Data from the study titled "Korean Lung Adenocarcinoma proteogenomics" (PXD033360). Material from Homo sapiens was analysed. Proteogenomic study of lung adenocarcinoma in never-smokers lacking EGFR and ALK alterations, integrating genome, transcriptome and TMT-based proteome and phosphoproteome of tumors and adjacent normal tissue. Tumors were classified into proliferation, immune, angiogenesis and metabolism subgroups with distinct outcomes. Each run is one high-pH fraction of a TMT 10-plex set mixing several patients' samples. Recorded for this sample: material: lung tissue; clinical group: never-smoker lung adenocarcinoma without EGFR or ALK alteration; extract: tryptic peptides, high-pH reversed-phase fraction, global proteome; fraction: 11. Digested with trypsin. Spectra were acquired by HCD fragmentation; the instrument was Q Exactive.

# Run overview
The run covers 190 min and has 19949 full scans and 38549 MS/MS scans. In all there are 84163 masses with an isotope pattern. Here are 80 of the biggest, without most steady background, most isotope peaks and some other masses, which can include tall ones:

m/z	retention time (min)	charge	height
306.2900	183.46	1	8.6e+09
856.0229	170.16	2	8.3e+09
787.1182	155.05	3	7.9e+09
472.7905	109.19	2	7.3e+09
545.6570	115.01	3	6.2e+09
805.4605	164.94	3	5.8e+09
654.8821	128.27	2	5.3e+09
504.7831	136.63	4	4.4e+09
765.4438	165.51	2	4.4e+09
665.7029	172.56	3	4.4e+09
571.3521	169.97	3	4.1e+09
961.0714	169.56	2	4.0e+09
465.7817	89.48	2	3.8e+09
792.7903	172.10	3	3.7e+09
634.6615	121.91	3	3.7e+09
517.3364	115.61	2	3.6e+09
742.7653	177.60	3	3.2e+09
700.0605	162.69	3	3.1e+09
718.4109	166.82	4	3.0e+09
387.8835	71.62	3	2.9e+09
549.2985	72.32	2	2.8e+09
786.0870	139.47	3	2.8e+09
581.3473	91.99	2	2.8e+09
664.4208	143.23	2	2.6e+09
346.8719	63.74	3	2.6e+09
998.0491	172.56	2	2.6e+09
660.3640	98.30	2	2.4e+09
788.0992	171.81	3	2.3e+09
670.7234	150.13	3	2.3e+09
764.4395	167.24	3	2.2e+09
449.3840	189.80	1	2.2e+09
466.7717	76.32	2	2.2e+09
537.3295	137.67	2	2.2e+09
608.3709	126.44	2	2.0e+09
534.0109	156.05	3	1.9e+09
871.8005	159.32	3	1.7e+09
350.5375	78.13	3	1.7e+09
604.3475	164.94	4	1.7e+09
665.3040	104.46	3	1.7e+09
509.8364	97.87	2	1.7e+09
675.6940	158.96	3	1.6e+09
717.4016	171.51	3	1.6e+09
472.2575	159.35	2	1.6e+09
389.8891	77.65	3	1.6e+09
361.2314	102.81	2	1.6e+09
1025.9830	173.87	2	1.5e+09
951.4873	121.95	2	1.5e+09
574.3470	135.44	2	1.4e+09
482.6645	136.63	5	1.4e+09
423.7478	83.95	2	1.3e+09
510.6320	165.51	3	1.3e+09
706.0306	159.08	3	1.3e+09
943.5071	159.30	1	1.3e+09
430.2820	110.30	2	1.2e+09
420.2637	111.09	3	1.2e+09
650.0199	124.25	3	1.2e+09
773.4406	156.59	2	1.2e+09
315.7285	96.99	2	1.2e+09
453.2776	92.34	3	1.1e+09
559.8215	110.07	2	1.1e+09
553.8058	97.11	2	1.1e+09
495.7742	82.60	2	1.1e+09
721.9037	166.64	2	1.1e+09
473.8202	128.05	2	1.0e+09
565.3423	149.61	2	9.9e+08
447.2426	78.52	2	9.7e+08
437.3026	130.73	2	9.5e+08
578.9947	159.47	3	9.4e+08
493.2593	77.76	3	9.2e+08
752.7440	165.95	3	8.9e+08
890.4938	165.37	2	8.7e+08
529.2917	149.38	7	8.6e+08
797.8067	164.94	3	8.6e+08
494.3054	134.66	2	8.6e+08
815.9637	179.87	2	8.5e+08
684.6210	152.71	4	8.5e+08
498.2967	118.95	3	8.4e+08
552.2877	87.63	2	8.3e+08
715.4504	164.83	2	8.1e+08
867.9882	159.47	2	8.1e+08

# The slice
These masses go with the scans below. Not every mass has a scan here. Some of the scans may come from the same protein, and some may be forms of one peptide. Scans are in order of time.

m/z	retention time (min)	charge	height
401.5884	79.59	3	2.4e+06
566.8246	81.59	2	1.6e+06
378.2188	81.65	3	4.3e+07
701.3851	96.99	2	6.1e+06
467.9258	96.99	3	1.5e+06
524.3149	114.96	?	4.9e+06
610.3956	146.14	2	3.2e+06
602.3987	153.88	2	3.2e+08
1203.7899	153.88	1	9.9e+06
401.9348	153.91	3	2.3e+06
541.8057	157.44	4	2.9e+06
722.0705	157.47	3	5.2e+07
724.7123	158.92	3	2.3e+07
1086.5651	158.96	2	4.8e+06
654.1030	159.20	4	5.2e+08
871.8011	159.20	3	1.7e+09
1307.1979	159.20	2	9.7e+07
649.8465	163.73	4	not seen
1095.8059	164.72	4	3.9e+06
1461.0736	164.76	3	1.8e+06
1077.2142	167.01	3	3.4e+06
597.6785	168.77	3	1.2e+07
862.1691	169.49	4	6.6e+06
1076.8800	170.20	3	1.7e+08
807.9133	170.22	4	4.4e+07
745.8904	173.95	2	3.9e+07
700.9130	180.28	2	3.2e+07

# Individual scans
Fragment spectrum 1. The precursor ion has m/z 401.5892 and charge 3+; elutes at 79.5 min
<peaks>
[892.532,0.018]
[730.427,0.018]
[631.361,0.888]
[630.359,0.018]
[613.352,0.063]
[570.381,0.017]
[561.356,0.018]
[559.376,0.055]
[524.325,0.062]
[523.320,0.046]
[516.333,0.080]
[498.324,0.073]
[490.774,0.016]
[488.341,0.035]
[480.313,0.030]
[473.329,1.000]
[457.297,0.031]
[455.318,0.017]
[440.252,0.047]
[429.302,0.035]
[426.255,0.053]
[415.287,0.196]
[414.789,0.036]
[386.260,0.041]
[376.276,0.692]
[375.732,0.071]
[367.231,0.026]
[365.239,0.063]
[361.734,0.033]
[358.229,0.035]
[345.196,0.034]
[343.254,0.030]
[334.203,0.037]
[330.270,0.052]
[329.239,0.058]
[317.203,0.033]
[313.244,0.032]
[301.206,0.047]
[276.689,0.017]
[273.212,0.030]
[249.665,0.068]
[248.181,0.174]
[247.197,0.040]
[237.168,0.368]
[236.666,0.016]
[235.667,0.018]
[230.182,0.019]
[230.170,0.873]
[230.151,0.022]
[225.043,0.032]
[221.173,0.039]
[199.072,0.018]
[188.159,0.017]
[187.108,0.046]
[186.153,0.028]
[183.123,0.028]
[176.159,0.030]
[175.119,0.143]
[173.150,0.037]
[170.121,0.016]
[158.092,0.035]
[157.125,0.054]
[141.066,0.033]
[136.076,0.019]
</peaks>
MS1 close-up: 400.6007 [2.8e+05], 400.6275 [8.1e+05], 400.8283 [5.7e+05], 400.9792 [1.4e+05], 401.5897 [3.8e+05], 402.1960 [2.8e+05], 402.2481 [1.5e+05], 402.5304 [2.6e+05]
Best candidate: K[+229.1629]GTDVPK[+229.1629]
Certainty: medium
Peak annotations: 230.170 (tag ion) | 237.168 (y2^2) | 249.665 (b3-H2O^2) | 330.270 (a1) | 376.276 (y1) | 415.287 (b2) | 455.318 (y2-H2O) | 473.329 (y2) | 488.341 (a3) | 498.324 (b3-H2O) | 516.333 (b3) | 613.352 (b4-H2O) | 631.361 (b4) | 730.427 (b5)

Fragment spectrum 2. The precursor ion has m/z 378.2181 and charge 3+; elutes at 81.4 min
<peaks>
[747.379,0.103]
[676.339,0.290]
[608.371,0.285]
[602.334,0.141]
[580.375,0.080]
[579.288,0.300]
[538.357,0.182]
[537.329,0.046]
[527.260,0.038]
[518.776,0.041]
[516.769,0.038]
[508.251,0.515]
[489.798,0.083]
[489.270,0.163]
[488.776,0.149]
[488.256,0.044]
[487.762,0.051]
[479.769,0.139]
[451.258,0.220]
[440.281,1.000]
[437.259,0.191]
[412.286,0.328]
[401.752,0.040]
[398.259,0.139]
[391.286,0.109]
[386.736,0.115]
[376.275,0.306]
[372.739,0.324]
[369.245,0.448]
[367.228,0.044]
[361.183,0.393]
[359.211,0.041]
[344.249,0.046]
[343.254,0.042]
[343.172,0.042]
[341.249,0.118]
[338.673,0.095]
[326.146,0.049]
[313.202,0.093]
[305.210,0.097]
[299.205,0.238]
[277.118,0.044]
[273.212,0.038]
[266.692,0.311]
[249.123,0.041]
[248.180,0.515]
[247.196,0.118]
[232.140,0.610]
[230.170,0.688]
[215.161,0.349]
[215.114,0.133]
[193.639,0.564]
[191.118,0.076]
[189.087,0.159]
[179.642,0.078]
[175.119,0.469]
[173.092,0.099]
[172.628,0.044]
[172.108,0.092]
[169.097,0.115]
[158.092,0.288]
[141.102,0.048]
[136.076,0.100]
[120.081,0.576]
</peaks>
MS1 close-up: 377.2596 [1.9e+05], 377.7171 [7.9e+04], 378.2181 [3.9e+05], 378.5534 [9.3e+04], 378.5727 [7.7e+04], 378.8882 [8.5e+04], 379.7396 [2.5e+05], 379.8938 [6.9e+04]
Best candidate: [+229.1629]-RAPAFEGR
Certainty: high
Peak annotations: 120.081 (immonium F) | 141.102 (internal-AP-CO) | 158.092 (y1-NH3) | 169.097 (internal-AP) | 175.119 (y1) | 193.639 (b1^2) | 215.114 (y2-NH3) | 230.170 (tag ion) | 232.140 (y2) | 249.123 (internal-FE-CO) | 277.118 (internal-FE) | 313.202 (b4^2) | 338.673 (y6^2) | 343.172 (y3-H2O) | 361.183 (y3) | 386.736 (b5^2) | 440.281 (b2-NH3) | 451.258 (b6^2) | 479.769 (b7^2) | 508.251 (y4) | 537.329 (b3-NH3) | 579.288 (y5) | 608.371 (b4-NH3) | 676.339 (y6) | 747.379 (y7)

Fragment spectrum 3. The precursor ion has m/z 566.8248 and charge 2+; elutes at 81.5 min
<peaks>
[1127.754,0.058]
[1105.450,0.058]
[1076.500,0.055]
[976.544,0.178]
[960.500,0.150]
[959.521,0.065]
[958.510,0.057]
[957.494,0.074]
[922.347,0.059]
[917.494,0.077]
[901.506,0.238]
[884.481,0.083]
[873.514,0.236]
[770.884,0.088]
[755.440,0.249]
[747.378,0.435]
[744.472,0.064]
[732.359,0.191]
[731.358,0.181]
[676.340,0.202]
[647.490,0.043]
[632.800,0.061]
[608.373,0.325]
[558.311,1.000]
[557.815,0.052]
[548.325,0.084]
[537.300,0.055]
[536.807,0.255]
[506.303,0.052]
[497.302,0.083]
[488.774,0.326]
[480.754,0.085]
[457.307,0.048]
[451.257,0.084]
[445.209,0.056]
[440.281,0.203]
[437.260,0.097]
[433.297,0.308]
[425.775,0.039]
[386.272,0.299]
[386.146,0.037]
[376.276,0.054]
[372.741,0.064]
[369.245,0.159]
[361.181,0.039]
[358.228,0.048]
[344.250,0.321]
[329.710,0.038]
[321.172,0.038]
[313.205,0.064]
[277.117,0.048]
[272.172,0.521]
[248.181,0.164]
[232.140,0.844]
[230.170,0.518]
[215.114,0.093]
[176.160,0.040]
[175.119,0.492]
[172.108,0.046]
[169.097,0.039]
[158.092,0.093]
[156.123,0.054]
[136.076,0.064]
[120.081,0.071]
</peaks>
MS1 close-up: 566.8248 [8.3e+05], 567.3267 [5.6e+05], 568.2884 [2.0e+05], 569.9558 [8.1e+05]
The same neutral mass as scan 2, at another charge and at about the same time. Shared peaks include that scan's b4^2, b6^2, y1, y2, y3, y6 and y7.
Best candidate: [+229.1629]-RAPAFEGR
Certainty: high
Peak annotations: 120.081 (immonium F) | 158.092 (y1-NH3) | 169.097 (internal-AP) | 175.119 (y1) | 215.114 (y2-NH3) | 230.170 (tag ion) | 232.140 (y2) | 277.117 (internal-FE) | 313.205 (b4^2) | 361.181 (y3) | 386.272 (b1) | 440.281 (b2-NH3) | 445.209 (internal-PAFE) | 451.257 (b6^2) | 457.307 (b2) | 557.815 (precursor-H2O^2) | 558.311 (precursor-NH3^2) | 608.373 (b4-NH3) | 676.340 (y6) | 747.378 (y7) | 755.440 (b5-NH3) | 873.514 (a6) | 884.481 (b6-NH3) | 901.506 (b6)

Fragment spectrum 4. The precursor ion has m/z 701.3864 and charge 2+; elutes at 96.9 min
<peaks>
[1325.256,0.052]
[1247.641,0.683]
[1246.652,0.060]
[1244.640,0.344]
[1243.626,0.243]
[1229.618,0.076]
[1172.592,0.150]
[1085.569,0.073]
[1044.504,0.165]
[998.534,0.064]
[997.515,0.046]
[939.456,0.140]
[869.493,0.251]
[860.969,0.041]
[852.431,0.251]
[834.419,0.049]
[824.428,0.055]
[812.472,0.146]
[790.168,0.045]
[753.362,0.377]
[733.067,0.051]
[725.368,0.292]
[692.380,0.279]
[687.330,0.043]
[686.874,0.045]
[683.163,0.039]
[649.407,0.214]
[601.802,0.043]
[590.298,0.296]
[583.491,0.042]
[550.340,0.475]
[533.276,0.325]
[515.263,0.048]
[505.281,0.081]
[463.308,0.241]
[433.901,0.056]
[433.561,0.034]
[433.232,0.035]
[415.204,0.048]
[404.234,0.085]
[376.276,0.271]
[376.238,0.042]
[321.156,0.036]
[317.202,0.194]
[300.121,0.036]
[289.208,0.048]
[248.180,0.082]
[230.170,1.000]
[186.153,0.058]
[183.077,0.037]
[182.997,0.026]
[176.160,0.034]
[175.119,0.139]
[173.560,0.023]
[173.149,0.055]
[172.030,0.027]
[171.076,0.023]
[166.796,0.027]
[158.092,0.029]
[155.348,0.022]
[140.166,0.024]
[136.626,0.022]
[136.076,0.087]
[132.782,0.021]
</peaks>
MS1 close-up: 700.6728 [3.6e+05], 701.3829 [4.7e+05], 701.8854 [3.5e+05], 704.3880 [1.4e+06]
Best candidate: [+229.1629]-SSEGYVSSK[+229.1629]
Certainty: high
Peak annotations: 136.076 (immonium Y) | 230.170 (tag ion) | 289.208 (a1) | 317.202 (b1) | 376.238 (a2) | 376.276 (y1) | 404.234 (b2) | 463.308 (y2) | 505.281 (a3) | 515.263 (b3-H2O) | 533.276 (b3) | 550.340 (y3) | 590.298 (b4) | 649.407 (y4) | 692.380 (precursor-H2O^2) | 725.368 (a5) | 753.362 (b5) | 812.472 (y5) | 834.419 (b6-H2O) | 852.431 (b6) | 869.493 (y6) | 939.456 (b7) | 998.534 (y7) | 1085.569 (y8)

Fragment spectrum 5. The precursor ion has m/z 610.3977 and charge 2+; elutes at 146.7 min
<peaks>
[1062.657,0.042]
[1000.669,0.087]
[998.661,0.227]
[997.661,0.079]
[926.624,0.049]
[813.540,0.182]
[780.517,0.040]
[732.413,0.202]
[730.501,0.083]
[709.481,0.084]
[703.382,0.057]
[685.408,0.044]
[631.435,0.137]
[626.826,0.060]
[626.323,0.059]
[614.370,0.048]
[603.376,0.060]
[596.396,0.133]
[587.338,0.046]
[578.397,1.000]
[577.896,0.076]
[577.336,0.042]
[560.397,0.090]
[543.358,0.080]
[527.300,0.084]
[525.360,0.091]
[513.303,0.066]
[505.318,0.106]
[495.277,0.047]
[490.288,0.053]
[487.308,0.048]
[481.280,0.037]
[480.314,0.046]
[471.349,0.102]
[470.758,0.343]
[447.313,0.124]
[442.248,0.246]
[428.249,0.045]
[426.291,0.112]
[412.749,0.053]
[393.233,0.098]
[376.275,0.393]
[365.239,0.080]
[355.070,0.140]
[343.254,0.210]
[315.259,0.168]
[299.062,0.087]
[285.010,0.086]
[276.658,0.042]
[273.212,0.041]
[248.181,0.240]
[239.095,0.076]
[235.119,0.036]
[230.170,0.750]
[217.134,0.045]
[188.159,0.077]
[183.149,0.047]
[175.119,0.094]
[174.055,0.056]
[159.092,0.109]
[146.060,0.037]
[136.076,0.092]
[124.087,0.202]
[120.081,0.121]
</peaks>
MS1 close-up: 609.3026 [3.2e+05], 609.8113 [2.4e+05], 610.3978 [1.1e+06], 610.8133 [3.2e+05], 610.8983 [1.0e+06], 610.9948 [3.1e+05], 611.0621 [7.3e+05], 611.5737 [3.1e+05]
Best candidate: [+229.1629]-LM[+15.9949]VALAK[+229.1629]
Certainty: high
Peak annotations: 230.170 (tag ion) | 315.259 (a1) | 343.254 (b1) | 376.275 (y1) | 426.291 (b2-CH4SO) | 447.313 (y2) | 490.288 (b2) | 525.360 (b3-CH4SO) | 560.397 (y3) | 578.397 (precursor-CH4SO^2) | 596.396 (b4-CH4SO) | 631.435 (y4) | 709.481 (b5-CH4SO) | 730.501 (y5) | 780.517 (b6-CH4SO) | 813.540 (y6-CH4SO)

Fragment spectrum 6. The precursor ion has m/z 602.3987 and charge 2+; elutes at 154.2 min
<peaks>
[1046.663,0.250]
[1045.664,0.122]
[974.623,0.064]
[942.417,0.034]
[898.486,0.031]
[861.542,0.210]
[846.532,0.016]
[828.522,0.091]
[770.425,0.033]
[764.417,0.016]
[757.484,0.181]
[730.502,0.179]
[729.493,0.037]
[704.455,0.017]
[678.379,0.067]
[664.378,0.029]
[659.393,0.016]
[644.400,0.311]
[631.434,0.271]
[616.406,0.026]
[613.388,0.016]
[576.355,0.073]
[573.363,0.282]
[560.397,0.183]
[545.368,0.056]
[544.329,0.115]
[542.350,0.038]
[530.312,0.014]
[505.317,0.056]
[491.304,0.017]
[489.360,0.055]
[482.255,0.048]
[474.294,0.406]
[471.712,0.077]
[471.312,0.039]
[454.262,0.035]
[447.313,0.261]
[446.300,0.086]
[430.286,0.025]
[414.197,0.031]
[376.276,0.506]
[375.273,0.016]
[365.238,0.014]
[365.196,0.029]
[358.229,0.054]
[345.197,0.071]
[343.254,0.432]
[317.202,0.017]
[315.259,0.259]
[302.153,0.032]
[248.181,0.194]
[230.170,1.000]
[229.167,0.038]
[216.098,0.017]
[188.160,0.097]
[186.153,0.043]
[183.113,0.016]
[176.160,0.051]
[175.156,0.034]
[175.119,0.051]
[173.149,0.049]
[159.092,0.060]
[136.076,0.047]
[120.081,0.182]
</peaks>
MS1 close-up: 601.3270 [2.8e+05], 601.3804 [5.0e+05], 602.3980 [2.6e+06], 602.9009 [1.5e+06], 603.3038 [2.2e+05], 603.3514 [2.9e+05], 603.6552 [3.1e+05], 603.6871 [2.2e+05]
Relative to scan 5, the neutral mass is about 16.00 Da lighter. Shared peaks include that scan's b1, y1, y2, y3, y4 and y5. Shifted by that mass: scan 5's b2 to 474.294.
Best candidate: [+229.1629]-LMVALAK[+229.1629]
Certainty: high
Peak annotations: 230.170 (tag ion) | 302.153 (internal-MVA) | 315.259 (a1) | 343.254 (b1) | 376.276 (y1) | 430.286 (y2-NH3) | 446.300 (a2) | 447.313 (y2) | 474.294 (b2) | 545.368 (a3) | 560.397 (y3) | 573.363 (b3) | 616.406 (a4) | 631.434 (y4) | 644.400 (b4) | 729.493 (a5) | 730.502 (y5) | 757.484 (b5) | 828.522 (b6) | 861.542 (y6)

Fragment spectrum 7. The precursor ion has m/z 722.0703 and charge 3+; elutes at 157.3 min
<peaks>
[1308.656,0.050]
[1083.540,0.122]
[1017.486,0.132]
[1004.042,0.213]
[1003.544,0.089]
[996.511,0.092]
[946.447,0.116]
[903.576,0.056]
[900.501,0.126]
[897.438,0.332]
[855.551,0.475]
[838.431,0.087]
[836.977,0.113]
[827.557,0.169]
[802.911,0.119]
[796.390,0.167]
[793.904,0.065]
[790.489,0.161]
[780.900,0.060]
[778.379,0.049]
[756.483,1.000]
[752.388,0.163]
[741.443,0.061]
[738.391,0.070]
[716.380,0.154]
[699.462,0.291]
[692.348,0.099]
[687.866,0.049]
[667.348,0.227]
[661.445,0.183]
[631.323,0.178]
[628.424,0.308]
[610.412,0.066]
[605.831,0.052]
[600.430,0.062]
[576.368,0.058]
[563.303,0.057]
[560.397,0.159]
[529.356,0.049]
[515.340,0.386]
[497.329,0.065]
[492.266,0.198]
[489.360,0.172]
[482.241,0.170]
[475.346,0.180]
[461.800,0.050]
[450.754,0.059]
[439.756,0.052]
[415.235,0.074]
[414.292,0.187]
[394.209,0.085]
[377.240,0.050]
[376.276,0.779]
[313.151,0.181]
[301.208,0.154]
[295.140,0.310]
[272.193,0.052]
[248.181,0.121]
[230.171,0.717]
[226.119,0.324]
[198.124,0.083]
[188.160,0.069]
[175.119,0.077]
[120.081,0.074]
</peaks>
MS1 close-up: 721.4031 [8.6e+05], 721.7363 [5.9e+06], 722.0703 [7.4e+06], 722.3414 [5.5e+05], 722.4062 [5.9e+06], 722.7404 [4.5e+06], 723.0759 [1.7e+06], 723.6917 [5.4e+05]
Best candidate: [+229.1629]-FDAERDALNIETAIK[+229.1629]
Certainty: high
Peak annotations: 120.081 (immonium F) | 230.171 (tag ion) | 272.193 (y3-NH3^2) | 376.276 (y1) | 377.240 (b1) | 482.241 (b6^2) | 489.360 (y2) | 492.266 (b2) | 560.397 (y3) | 563.303 (b3) | 631.323 (b9^2) | 661.445 (y4) | 687.866 (b10^2) | 692.348 (b4) | 752.388 (b11^2) | 790.489 (y5) | 793.904 (b12-H2O^2) | 802.911 (b12^2) | 836.977 (y13^2) | 838.431 (b13^2) | 903.576 (y6) | 946.447 (b6-NH3) | 1017.486 (b7-NH3)

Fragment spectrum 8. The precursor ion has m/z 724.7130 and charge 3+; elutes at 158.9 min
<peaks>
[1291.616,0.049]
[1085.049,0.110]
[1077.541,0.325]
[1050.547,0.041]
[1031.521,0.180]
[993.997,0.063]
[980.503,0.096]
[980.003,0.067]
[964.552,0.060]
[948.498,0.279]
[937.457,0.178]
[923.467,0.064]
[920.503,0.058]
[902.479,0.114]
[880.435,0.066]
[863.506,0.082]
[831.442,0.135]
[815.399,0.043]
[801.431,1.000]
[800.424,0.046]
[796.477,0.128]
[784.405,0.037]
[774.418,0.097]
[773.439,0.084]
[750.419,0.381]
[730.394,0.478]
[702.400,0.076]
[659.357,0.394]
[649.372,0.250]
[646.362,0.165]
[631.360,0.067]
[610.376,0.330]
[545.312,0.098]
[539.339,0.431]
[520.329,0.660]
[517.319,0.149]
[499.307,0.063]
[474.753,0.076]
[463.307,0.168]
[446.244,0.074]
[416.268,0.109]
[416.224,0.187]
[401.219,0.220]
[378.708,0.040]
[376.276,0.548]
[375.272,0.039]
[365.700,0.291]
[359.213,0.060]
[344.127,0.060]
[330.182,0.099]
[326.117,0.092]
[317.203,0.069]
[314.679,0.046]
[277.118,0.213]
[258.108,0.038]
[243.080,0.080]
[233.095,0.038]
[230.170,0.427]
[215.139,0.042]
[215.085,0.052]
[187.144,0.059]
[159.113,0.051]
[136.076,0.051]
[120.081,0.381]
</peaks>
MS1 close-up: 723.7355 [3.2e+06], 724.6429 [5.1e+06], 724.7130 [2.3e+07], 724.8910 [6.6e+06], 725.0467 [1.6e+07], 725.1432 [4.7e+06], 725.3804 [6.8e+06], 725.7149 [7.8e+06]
Best candidate: [+229.1629]-ESVNAAFEMTLTEGSK[+229.1629]
Certainty: high
Peak annotations: 120.081 (immonium F) | 187.144 (internal-TL-CO) | 215.085 (internal-MT-H2O) | 215.139 (internal-TL) | 230.170 (tag ion) | 233.095 (internal-MT) | 277.118 (internal-FE) | 359.213 (b1) | 376.276 (y1) | 446.244 (b2) | 463.307 (y2) | 517.319 (a3) | 520.329 (y3) | 545.312 (b3) | 631.360 (y4-H2O) | 649.372 (y4) | 659.357 (b4) | 702.400 (a5) | 730.394 (b5) | 750.419 (y5) | 773.439 (a6) | 784.405 (b6-NH3) | 801.431 (b6) | 863.506 (y6) | 920.503 (a7) | 948.498 (b7) | 964.552 (y7) | 1077.541 (b8) | 1291.616 (b10-H2O)

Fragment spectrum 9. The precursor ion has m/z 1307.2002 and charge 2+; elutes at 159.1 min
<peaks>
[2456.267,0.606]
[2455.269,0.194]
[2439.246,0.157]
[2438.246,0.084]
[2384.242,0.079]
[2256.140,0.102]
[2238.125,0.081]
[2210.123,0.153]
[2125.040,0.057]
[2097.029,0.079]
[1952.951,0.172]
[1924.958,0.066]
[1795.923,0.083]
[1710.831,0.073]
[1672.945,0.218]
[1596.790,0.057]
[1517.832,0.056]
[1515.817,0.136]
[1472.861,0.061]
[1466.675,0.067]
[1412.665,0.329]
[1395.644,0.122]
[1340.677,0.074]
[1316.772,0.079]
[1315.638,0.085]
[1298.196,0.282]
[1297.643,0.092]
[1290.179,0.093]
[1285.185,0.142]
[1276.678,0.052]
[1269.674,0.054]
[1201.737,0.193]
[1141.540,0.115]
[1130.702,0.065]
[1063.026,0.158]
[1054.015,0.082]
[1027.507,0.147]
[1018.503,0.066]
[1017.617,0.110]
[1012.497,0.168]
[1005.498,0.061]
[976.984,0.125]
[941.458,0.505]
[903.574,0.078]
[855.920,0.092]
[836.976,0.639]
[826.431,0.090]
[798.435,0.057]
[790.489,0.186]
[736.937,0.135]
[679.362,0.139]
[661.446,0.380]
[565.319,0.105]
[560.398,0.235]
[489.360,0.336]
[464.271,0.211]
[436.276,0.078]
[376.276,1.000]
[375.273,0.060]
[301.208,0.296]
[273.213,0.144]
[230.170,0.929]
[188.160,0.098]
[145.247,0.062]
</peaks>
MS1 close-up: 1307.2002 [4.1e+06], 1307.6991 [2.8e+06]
Compared with scan 7, this peptide measures about 449.20 Da heavier. Recurring here: that scan's y1, y2, y3, y4, y5, y6 and y13^2. Moved by the same mass, divided by the ion's charge: that scan's b1 to 826.431 (b5 here), b2 to 941.458 (b6 here), b3 to 1012.497 (b7 here), b4 to 1141.540 (b8 here), b9^2 to 855.920 (b13^2 here).
Best candidate: [+229.1629]-AYTNFDAERDALNIETAIK[+229.1629]
Certainty: high
Peak annotations: 230.170 (tag ion) | 273.213 (a1) | 301.208 (b1) | 376.276 (y1) | 436.276 (a2) | 464.271 (b2) | 489.360 (y2) | 560.398 (y3) | 565.319 (b3) | 661.446 (y4) | 679.362 (b4) | 736.937 (y11^2) | 790.489 (y5) | 798.435 (a5) | 826.431 (b5) | 836.976 (y13^2) | 855.920 (b13^2) | 903.574 (y6) | 941.458 (b6) | 976.984 (b15^2) | 1012.497 (b7) | 1017.617 (y7) | 1018.503 (b16-H2O^2) | 1027.507 (b16^2) | 1054.015 (b17-H2O^2) | 1063.026 (b17^2) | 1130.702 (y8) | 1141.540 (b8) | 1201.737 (y9) | 1297.643 (b9) | 1298.196 (precursor-H2O^2) | 1316.772 (y10) | 1395.644 (b10-NH3) | 1412.665 (b10) | 1466.675 (b11-NH3) | 1472.861 (y11) | 1596.790 (b12) | 1672.945 (y13) | 1710.831 (b13) | 1924.958 (a15) | 1952.951 (b15) | 2125.040 (b17) | 2210.123 (a18) | 2238.125 (b18)

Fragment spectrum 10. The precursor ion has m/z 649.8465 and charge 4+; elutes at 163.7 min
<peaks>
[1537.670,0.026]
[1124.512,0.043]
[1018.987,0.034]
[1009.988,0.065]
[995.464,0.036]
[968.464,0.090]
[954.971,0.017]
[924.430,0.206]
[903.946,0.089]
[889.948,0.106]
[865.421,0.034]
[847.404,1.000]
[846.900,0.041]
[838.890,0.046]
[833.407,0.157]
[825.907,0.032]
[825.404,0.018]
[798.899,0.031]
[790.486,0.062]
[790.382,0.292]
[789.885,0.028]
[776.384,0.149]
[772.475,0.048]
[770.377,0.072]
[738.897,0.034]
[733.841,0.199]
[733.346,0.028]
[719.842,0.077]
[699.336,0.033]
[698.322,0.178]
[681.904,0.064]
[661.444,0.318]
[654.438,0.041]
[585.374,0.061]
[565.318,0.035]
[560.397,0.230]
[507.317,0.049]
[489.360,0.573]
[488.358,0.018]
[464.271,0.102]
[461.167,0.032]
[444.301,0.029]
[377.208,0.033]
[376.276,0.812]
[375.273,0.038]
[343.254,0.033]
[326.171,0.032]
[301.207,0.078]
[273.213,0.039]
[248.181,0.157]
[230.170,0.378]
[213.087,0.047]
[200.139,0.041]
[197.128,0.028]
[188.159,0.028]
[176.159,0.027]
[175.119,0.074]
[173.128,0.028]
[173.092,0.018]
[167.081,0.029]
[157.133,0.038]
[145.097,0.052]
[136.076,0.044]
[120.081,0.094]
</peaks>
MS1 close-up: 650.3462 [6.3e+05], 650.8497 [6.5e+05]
Compared with scan 9, the neutral mass is about 17.03 Da lighter. The peaks in common include scan 9's b1, b2, b3, y1, y2, y3, y4 and y5. Moved by the same mass, divided by the ion's charge: that scan's b6 to 924.430, b7 to 995.464, b8 to 1124.512, b13^2 to 847.404, b15^2 to 968.464.
Best candidate: [+229.1629]-AYTN[-17.0265]FDAERDALNIETAIK[+229.1629]
Certainty: medium
Peak annotations: 120.081 (immonium F) | 136.076 (immonium Y) | 145.097 (internal-TA-CO) | 173.092 (internal-TA) | 230.170 (tag ion) | 273.213 (a1) | 301.207 (b1) | 376.276 (y1) | 461.167 (internal-TN[-17.0265]FD) | 464.271 (b2) | 489.360 (y2) | 560.397 (y3) | 565.318 (b3) | 661.444 (y4) | 698.322 (b10^2) | 733.841 (b11^2) | 772.475 (y5-H2O) | 790.382 (b12^2) | 790.486 (y5) | 838.890 (b13-NH3^2) | 847.404 (b13^2) | 903.946 (b14^2) | 924.430 (b6) | 968.464 (b15^2) | 995.464 (b7) | 1009.988 (b16-H2O^2) | 1018.987 (b16^2) | 1124.512 (b8)

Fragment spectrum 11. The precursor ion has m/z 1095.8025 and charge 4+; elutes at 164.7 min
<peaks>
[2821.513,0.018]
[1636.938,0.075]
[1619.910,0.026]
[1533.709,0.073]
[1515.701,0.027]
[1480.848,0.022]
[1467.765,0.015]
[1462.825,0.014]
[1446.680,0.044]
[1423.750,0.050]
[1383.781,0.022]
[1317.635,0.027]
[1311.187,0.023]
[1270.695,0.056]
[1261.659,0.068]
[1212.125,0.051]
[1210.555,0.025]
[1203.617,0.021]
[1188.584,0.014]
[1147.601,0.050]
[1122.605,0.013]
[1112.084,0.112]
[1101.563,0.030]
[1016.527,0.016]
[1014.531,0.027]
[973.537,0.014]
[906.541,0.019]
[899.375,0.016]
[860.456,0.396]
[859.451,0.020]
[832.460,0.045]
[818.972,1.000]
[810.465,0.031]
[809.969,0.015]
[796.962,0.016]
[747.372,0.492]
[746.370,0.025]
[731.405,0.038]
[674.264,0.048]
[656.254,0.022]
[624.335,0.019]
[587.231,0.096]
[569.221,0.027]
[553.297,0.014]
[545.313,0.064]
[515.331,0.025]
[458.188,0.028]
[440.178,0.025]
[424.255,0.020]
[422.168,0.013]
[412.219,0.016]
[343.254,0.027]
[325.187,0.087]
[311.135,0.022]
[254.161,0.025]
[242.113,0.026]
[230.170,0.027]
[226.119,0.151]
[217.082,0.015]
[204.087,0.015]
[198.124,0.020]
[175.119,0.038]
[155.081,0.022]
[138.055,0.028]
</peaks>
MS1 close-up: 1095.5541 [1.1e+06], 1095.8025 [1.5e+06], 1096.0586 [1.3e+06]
Best candidate: [+229.1629]-LSDSDIPGSSEESPQVVEAPGTESDPRLPTVLESELVQR as its M+1 isotope
Certainty: fairly high
Peak annotations: 155.081 (internal-PG) | 175.119 (y1) | 198.124 (internal-PQ-CO) | 217.082 (internal-SE) | 226.119 (internal-PQ) | 230.170 (tag ion) | 242.113 (internal-PGS) | 254.161 (internal-PR) | 325.187 (internal-PQV) | 343.254 (b1) | 412.219 (internal-SPQV) | 424.255 (internal-PQVV) | 458.188 (internal-PGSSE) | 515.331 (y4) | 545.313 (b3) | 553.297 (internal-PQVVE) | 587.231 (internal-PGSSEE) | 624.335 (internal-PQVVEA) | 731.405 (y6) | 747.372 (b5) | 809.969 (y14-H2O^2) | 810.465 (y14-NH3^2) | 818.972 (y14^2) | 832.460 (a6) | 860.456 (b6) | 973.537 (y8) | 1014.531 (b8) | 1101.563 (b9) | 1112.084 (y20^2) | 1147.601 (y21^2) | 1188.584 (b10) | 1203.617 (y22-NH3^2) | 1212.125 (y22^2) | 1261.659 (y23^2) | 1270.695 (y11) | 1311.187 (y24^2) | 1317.635 (b11) | 1383.781 (y12) | 1423.750 (y26^2) | 1446.680 (b12) | 1515.701 (b13-H2O) | 1533.709 (b13) | 1619.910 (y14-NH3) | 1636.938 (y14)

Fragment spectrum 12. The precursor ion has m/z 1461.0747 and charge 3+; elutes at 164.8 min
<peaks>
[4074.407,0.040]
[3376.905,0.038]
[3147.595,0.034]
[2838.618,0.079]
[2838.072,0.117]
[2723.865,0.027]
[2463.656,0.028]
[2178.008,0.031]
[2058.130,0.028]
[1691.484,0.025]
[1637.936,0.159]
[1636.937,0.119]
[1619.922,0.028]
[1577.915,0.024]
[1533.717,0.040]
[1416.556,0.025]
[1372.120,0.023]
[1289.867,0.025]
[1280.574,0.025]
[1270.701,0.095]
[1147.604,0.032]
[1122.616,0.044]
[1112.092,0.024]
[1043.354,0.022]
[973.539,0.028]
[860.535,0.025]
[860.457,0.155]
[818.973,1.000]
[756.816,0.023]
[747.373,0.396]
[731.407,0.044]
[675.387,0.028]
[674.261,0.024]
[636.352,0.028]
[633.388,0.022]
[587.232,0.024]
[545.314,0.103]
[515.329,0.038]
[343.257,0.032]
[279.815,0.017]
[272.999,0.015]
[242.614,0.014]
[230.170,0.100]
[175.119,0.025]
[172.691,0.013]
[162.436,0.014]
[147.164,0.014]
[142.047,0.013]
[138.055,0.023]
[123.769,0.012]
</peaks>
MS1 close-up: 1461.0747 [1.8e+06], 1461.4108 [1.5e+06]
Best candidate: [+229.1629]-LSDSDIPGSSEESPQVVEAPGTESDPRLPTVLESELVQR as its M+2 isotope
Certainty: fairly high
Peak annotations: 175.119 (y1) | 230.170 (tag ion) | 343.257 (b1) | 515.329 (y4) | 545.314 (b3) | 587.232 (internal-PGSSEE) | 731.407 (y6) | 747.373 (b5) | 818.973 (y14^2) | 860.457 (b6) | 973.539 (y8) | 1112.092 (y20^2) | 1147.604 (y21^2) | 1270.701 (y11) | 1533.717 (b13) | 1619.922 (y14-NH3) | 1636.937 (y14) | 1637.936 (y14 M+1)

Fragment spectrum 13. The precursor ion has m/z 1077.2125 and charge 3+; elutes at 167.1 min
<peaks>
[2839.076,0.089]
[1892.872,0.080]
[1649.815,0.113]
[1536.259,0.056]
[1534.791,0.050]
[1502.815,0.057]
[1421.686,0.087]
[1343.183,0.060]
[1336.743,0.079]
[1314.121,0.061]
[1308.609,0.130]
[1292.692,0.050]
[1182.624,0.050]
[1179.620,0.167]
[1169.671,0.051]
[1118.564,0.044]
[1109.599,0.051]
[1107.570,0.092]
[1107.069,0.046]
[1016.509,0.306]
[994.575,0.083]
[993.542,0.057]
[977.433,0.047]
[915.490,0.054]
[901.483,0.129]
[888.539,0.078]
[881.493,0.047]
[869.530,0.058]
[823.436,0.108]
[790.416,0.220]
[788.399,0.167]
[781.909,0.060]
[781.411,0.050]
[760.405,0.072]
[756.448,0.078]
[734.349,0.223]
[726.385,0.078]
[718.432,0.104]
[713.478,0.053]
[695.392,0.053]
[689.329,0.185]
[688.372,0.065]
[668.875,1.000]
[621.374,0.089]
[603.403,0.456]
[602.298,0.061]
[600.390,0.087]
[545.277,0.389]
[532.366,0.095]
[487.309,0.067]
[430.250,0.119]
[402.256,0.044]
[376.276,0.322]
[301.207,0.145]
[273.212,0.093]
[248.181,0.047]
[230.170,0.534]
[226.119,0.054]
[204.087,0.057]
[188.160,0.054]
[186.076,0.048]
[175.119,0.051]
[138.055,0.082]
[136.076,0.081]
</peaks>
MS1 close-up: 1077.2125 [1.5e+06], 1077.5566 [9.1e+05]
Best candidate: [+229.1629]-AEDGSVIDYELIDQDARDLYDAGVK[+229.1629] as its M+1 isotope
Certainty: fairly high
Peak annotations: 136.076 (immonium Y) | 230.170 (tag ion) | 273.212 (a1) | 301.207 (b1) | 376.276 (y1) | 402.256 (a2) | 430.250 (b2) | 532.366 (y3) | 545.277 (b3) | 602.298 (b4) | 603.403 (y4) | 668.875 (y10^2) | 689.329 (b5) | 718.432 (y5) | 726.385 (y11^2) | 760.405 (a6) | 781.411 (y12-H2O^2) | 781.909 (y12-NH3^2) | 788.399 (b6) | 790.416 (y12^2) | 881.493 (y6) | 901.483 (b7) | 994.575 (y7) | 1016.509 (b8) | 1107.069 (y17^2) | 1107.570 (y17^2 M+1) | 1109.599 (y8) | 1308.609 (b10) | 1336.743 (y10) | 1534.791 (b12) | 1649.815 (b13)

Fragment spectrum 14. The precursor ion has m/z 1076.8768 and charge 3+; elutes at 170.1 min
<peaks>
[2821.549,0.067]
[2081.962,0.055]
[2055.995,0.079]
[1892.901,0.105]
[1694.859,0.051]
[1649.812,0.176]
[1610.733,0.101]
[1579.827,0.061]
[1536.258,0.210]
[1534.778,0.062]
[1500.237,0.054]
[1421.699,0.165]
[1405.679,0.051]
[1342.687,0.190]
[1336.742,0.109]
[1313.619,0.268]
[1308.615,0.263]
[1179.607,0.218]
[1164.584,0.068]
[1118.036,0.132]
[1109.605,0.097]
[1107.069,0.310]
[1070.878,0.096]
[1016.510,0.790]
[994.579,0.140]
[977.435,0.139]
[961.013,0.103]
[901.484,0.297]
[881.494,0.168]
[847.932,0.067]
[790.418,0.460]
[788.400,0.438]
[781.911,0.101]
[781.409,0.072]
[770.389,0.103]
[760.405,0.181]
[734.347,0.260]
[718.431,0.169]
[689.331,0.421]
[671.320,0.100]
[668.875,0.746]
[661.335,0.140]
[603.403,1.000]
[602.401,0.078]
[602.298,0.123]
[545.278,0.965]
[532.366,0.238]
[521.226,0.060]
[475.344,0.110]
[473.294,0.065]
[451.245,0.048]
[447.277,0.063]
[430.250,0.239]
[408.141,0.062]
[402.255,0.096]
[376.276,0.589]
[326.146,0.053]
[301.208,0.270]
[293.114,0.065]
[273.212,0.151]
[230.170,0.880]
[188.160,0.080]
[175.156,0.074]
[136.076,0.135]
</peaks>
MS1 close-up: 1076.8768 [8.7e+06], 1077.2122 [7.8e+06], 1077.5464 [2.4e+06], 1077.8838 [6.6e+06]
Best candidate: [+229.1629]-AEDGSVIDYELIDQDARDLYDAGVK[+229.1629]
Certainty: high
Peak annotations: 136.076 (immonium Y) | 230.170 (tag ion) | 273.212 (a1) | 293.114 (internal-YE) | 301.208 (b1) | 376.276 (y1) | 402.255 (a2) | 408.141 (internal-DYE) | 430.250 (b2) | 475.344 (y2) | 521.226 (internal-IDYE) | 532.366 (y3) | 545.278 (b3) | 602.298 (b4) | 603.403 (y4) | 661.335 (a5) | 668.875 (y10^2) | 671.320 (b5-H2O) | 689.331 (b5) | 718.431 (y5) | 760.405 (a6) | 770.389 (b6-H2O) | 781.409 (y12-H2O^2) | 781.911 (y12-NH3^2) | 788.400 (b6) | 790.418 (y12^2) | 847.932 (y13^2) | 881.494 (y6) | 901.484 (b7) | 961.013 (y15^2) | 994.579 (y7) | 1016.510 (b8) | 1070.878 (precursor-H2O^3) | 1107.069 (y17^2) | 1109.605 (y8) | 1118.036 (b18^2) | 1164.584 (y18^2) | 1308.615 (b10) | 1313.619 (b21^2) | 1336.742 (y10) | 1342.687 (y22^2) | 1421.699 (b11) | 1534.778 (b12) | 1579.827 (y12) | 1649.812 (b13) | 1694.859 (y13) | 1892.901 (b15)

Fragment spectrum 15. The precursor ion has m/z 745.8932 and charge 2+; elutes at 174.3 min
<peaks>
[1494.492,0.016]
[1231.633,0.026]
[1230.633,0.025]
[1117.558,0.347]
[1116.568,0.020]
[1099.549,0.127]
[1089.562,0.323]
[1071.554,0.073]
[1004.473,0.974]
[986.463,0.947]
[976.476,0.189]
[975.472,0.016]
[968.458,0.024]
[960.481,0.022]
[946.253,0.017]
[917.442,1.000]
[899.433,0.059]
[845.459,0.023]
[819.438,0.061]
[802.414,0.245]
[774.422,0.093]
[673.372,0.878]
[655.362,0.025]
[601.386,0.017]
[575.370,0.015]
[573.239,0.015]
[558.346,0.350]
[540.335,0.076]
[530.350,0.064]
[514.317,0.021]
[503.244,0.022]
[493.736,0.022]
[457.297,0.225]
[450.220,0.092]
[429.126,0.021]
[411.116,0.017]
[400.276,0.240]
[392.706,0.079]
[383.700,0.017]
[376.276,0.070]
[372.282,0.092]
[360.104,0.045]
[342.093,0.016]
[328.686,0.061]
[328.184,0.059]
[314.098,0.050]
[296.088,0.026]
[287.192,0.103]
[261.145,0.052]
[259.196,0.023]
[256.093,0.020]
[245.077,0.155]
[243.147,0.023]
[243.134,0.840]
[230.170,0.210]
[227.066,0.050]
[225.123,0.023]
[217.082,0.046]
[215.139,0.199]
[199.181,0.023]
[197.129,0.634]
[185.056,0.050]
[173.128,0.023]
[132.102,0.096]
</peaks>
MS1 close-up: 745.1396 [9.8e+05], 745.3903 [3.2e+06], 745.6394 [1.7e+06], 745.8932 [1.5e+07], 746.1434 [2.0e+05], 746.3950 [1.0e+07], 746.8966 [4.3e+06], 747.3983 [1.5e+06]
Best candidate: [+229.1629]-GLGTDEDSLIEI
Certainty: high
Peak annotations: 132.102 (y1) | 217.082 (internal-TD) | 227.066 (internal-DE-H2O) | 230.170 (tag ion) | 243.134 (y2-H2O) | 245.077 (internal-DE) | 259.196 (a1) | 261.145 (y2) | 287.192 (b1) | 342.093 (internal-DED-H2O) | 360.104 (internal-DED) | 372.282 (a2) | 400.276 (b2) | 457.297 (b3) | 530.350 (a4) | 540.335 (b4-H2O) | 558.346 (b4) | 655.362 (b5-H2O) | 673.372 (b5) | 774.422 (a6) | 802.414 (b6) | 899.433 (b7-H2O) | 917.442 (b7) | 976.476 (a8) | 986.463 (b8-H2O) | 1004.473 (b8) | 1089.562 (a9) | 1099.549 (b9-H2O) | 1117.558 (b9) | 1230.633 (b10) | 1231.633 (b10 M+1)

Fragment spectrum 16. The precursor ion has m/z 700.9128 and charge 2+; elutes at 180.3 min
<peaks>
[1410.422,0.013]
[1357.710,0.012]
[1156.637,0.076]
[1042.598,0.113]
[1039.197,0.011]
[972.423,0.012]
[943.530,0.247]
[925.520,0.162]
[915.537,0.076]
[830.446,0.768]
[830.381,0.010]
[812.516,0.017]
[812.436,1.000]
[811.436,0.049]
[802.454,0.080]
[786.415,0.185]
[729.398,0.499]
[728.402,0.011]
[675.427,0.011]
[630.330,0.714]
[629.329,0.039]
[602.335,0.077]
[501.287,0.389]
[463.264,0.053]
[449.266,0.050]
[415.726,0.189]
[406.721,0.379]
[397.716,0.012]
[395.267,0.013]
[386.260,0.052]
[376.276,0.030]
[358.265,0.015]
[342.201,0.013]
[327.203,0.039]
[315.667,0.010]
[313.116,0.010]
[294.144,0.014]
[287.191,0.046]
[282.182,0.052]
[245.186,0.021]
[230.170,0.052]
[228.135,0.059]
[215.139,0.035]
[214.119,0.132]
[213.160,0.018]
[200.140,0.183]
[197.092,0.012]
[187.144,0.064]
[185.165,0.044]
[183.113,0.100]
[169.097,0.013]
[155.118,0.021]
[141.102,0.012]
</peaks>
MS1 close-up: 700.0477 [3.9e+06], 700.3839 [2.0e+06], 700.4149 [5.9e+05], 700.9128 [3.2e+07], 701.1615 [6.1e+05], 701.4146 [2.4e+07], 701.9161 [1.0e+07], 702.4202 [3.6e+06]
Best candidate: [+229.1629]-GVDEVTIVNIL
Certainty: high
Peak annotations: 185.165 (internal-IV-CO) | 187.144 (internal-TI-CO) | 200.140 (internal-NI-CO) | 213.160 (internal-IV) | 214.119 (internal-VN) | 215.139 (internal-TI) | 228.135 (internal-NI) | 230.170 (tag ion) | 245.186 (y2) | 287.191 (b1) | 327.203 (internal-IVN) | 342.201 (y3-NH3) | 358.265 (a2) | 386.260 (b2) | 501.287 (b3) | 602.335 (a4) | 630.330 (b4) | 729.398 (b5) | 802.454 (a6) | 812.436 (b6-H2O) | 830.446 (b6) | 915.537 (a7) | 925.520 (b7-H2O) | 943.530 (b7) | 1042.598 (b8) | 1156.637 (b9)

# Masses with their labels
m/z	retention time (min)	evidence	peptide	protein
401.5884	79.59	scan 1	K[+229.1629]GTDVPK[+229.1629] (uncertain)	ANXA2 (or a close relative), if the peptide is right
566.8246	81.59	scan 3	[+229.1629]-RAPAFEGR	PIGR
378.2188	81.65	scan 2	[+229.1629]-RAPAFEGR	PIGR
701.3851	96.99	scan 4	[+229.1629]-SSEGYVSSK[+229.1629]	PIGR
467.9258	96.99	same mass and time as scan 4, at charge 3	[+229.1629]-SSEGYVSSK[+229.1629]	PIGR
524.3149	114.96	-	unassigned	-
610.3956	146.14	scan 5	[+229.1629]-LM[+15.9949]VALAK[+229.1629]	ANXA2 (or a close relative)
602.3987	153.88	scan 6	[+229.1629]-LMVALAK[+229.1629]	ANXA2 (or a close relative)
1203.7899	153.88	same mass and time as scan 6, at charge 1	[+229.1629]-LMVALAK[+229.1629]	ANXA2 (or a close relative)
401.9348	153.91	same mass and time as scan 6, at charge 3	[+229.1629]-LMVALAK[+229.1629]	ANXA2 (or a close relative)
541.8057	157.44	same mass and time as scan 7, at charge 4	[+229.1629]-FDAERDALNIETAIK[+229.1629]	ANXA2 (or a close relative)
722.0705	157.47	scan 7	[+229.1629]-FDAERDALNIETAIK[+229.1629]	ANXA2 (or a close relative)
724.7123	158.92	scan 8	[+229.1629]-ESVNAAFEMTLTEGSK[+229.1629]	ECHS1
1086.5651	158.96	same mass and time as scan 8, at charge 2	[+229.1629]-ESVNAAFEMTLTEGSK[+229.1629]	ECHS1
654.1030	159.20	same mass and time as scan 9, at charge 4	[+229.1629]-AYTNFDAERDALNIETAIK[+229.1629]	ANXA2 (or a close relative)
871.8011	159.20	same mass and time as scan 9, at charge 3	[+229.1629]-AYTNFDAERDALNIETAIK[+229.1629]	ANXA2 (or a close relative)
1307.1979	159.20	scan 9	[+229.1629]-AYTNFDAERDALNIETAIK[+229.1629]	ANXA2 (or a close relative)
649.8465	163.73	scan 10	[+229.1629]-AYTN[-17.0265]FDAERDALNIETAIK[+229.1629] (uncertain)	ANXA2 (or a close relative), if the peptide is right
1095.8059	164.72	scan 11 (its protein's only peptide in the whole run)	[+229.1629]-LSDSDIPGSSEESPQVVEAPGTESDPRLPTVLESELVQR as its M+1 isotope	ARHGEF18 (rests on one peptide)
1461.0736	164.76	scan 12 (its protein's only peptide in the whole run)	[+229.1629]-LSDSDIPGSSEESPQVVEAPGTESDPRLPTVLESELVQR as its M+2 isotope	ARHGEF18 (rests on one peptide)
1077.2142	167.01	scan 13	[+229.1629]-AEDGSVIDYELIDQDARDLYDAGVK[+229.1629] as its M+1 isotope	ANXA2
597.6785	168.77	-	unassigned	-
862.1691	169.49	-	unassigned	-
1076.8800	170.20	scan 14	[+229.1629]-AEDGSVIDYELIDQDARDLYDAGVK[+229.1629]	ANXA2
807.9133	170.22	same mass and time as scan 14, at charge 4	[+229.1629]-AEDGSVIDYELIDQDARDLYDAGVK[+229.1629]	ANXA2
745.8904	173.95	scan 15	[+229.1629]-GLGTDEDSLIEI	ANXA2 (or a close relative)
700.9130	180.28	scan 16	[+229.1629]-GVDEVTIVNIL	ANXA2

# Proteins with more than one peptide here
- Scans 2, 3 and 4: 2 peptides of Polymeric immunoglobulin receptor (PIGR, P01833). These scans cover residues 69-77 and 289-296 of its 764 residues.
- Scans 5, 6, 7, 9, 13, 14, 15 and 16: 6 peptides of Annexin A2 (ANXA2, P07355). These scans cover residues 29-47, 50-60, 120-131, 170-176 and 180-204 of its 339 residues. 4 of the peptides could also come from a close relative. Scans 1 and 10 may belong here too.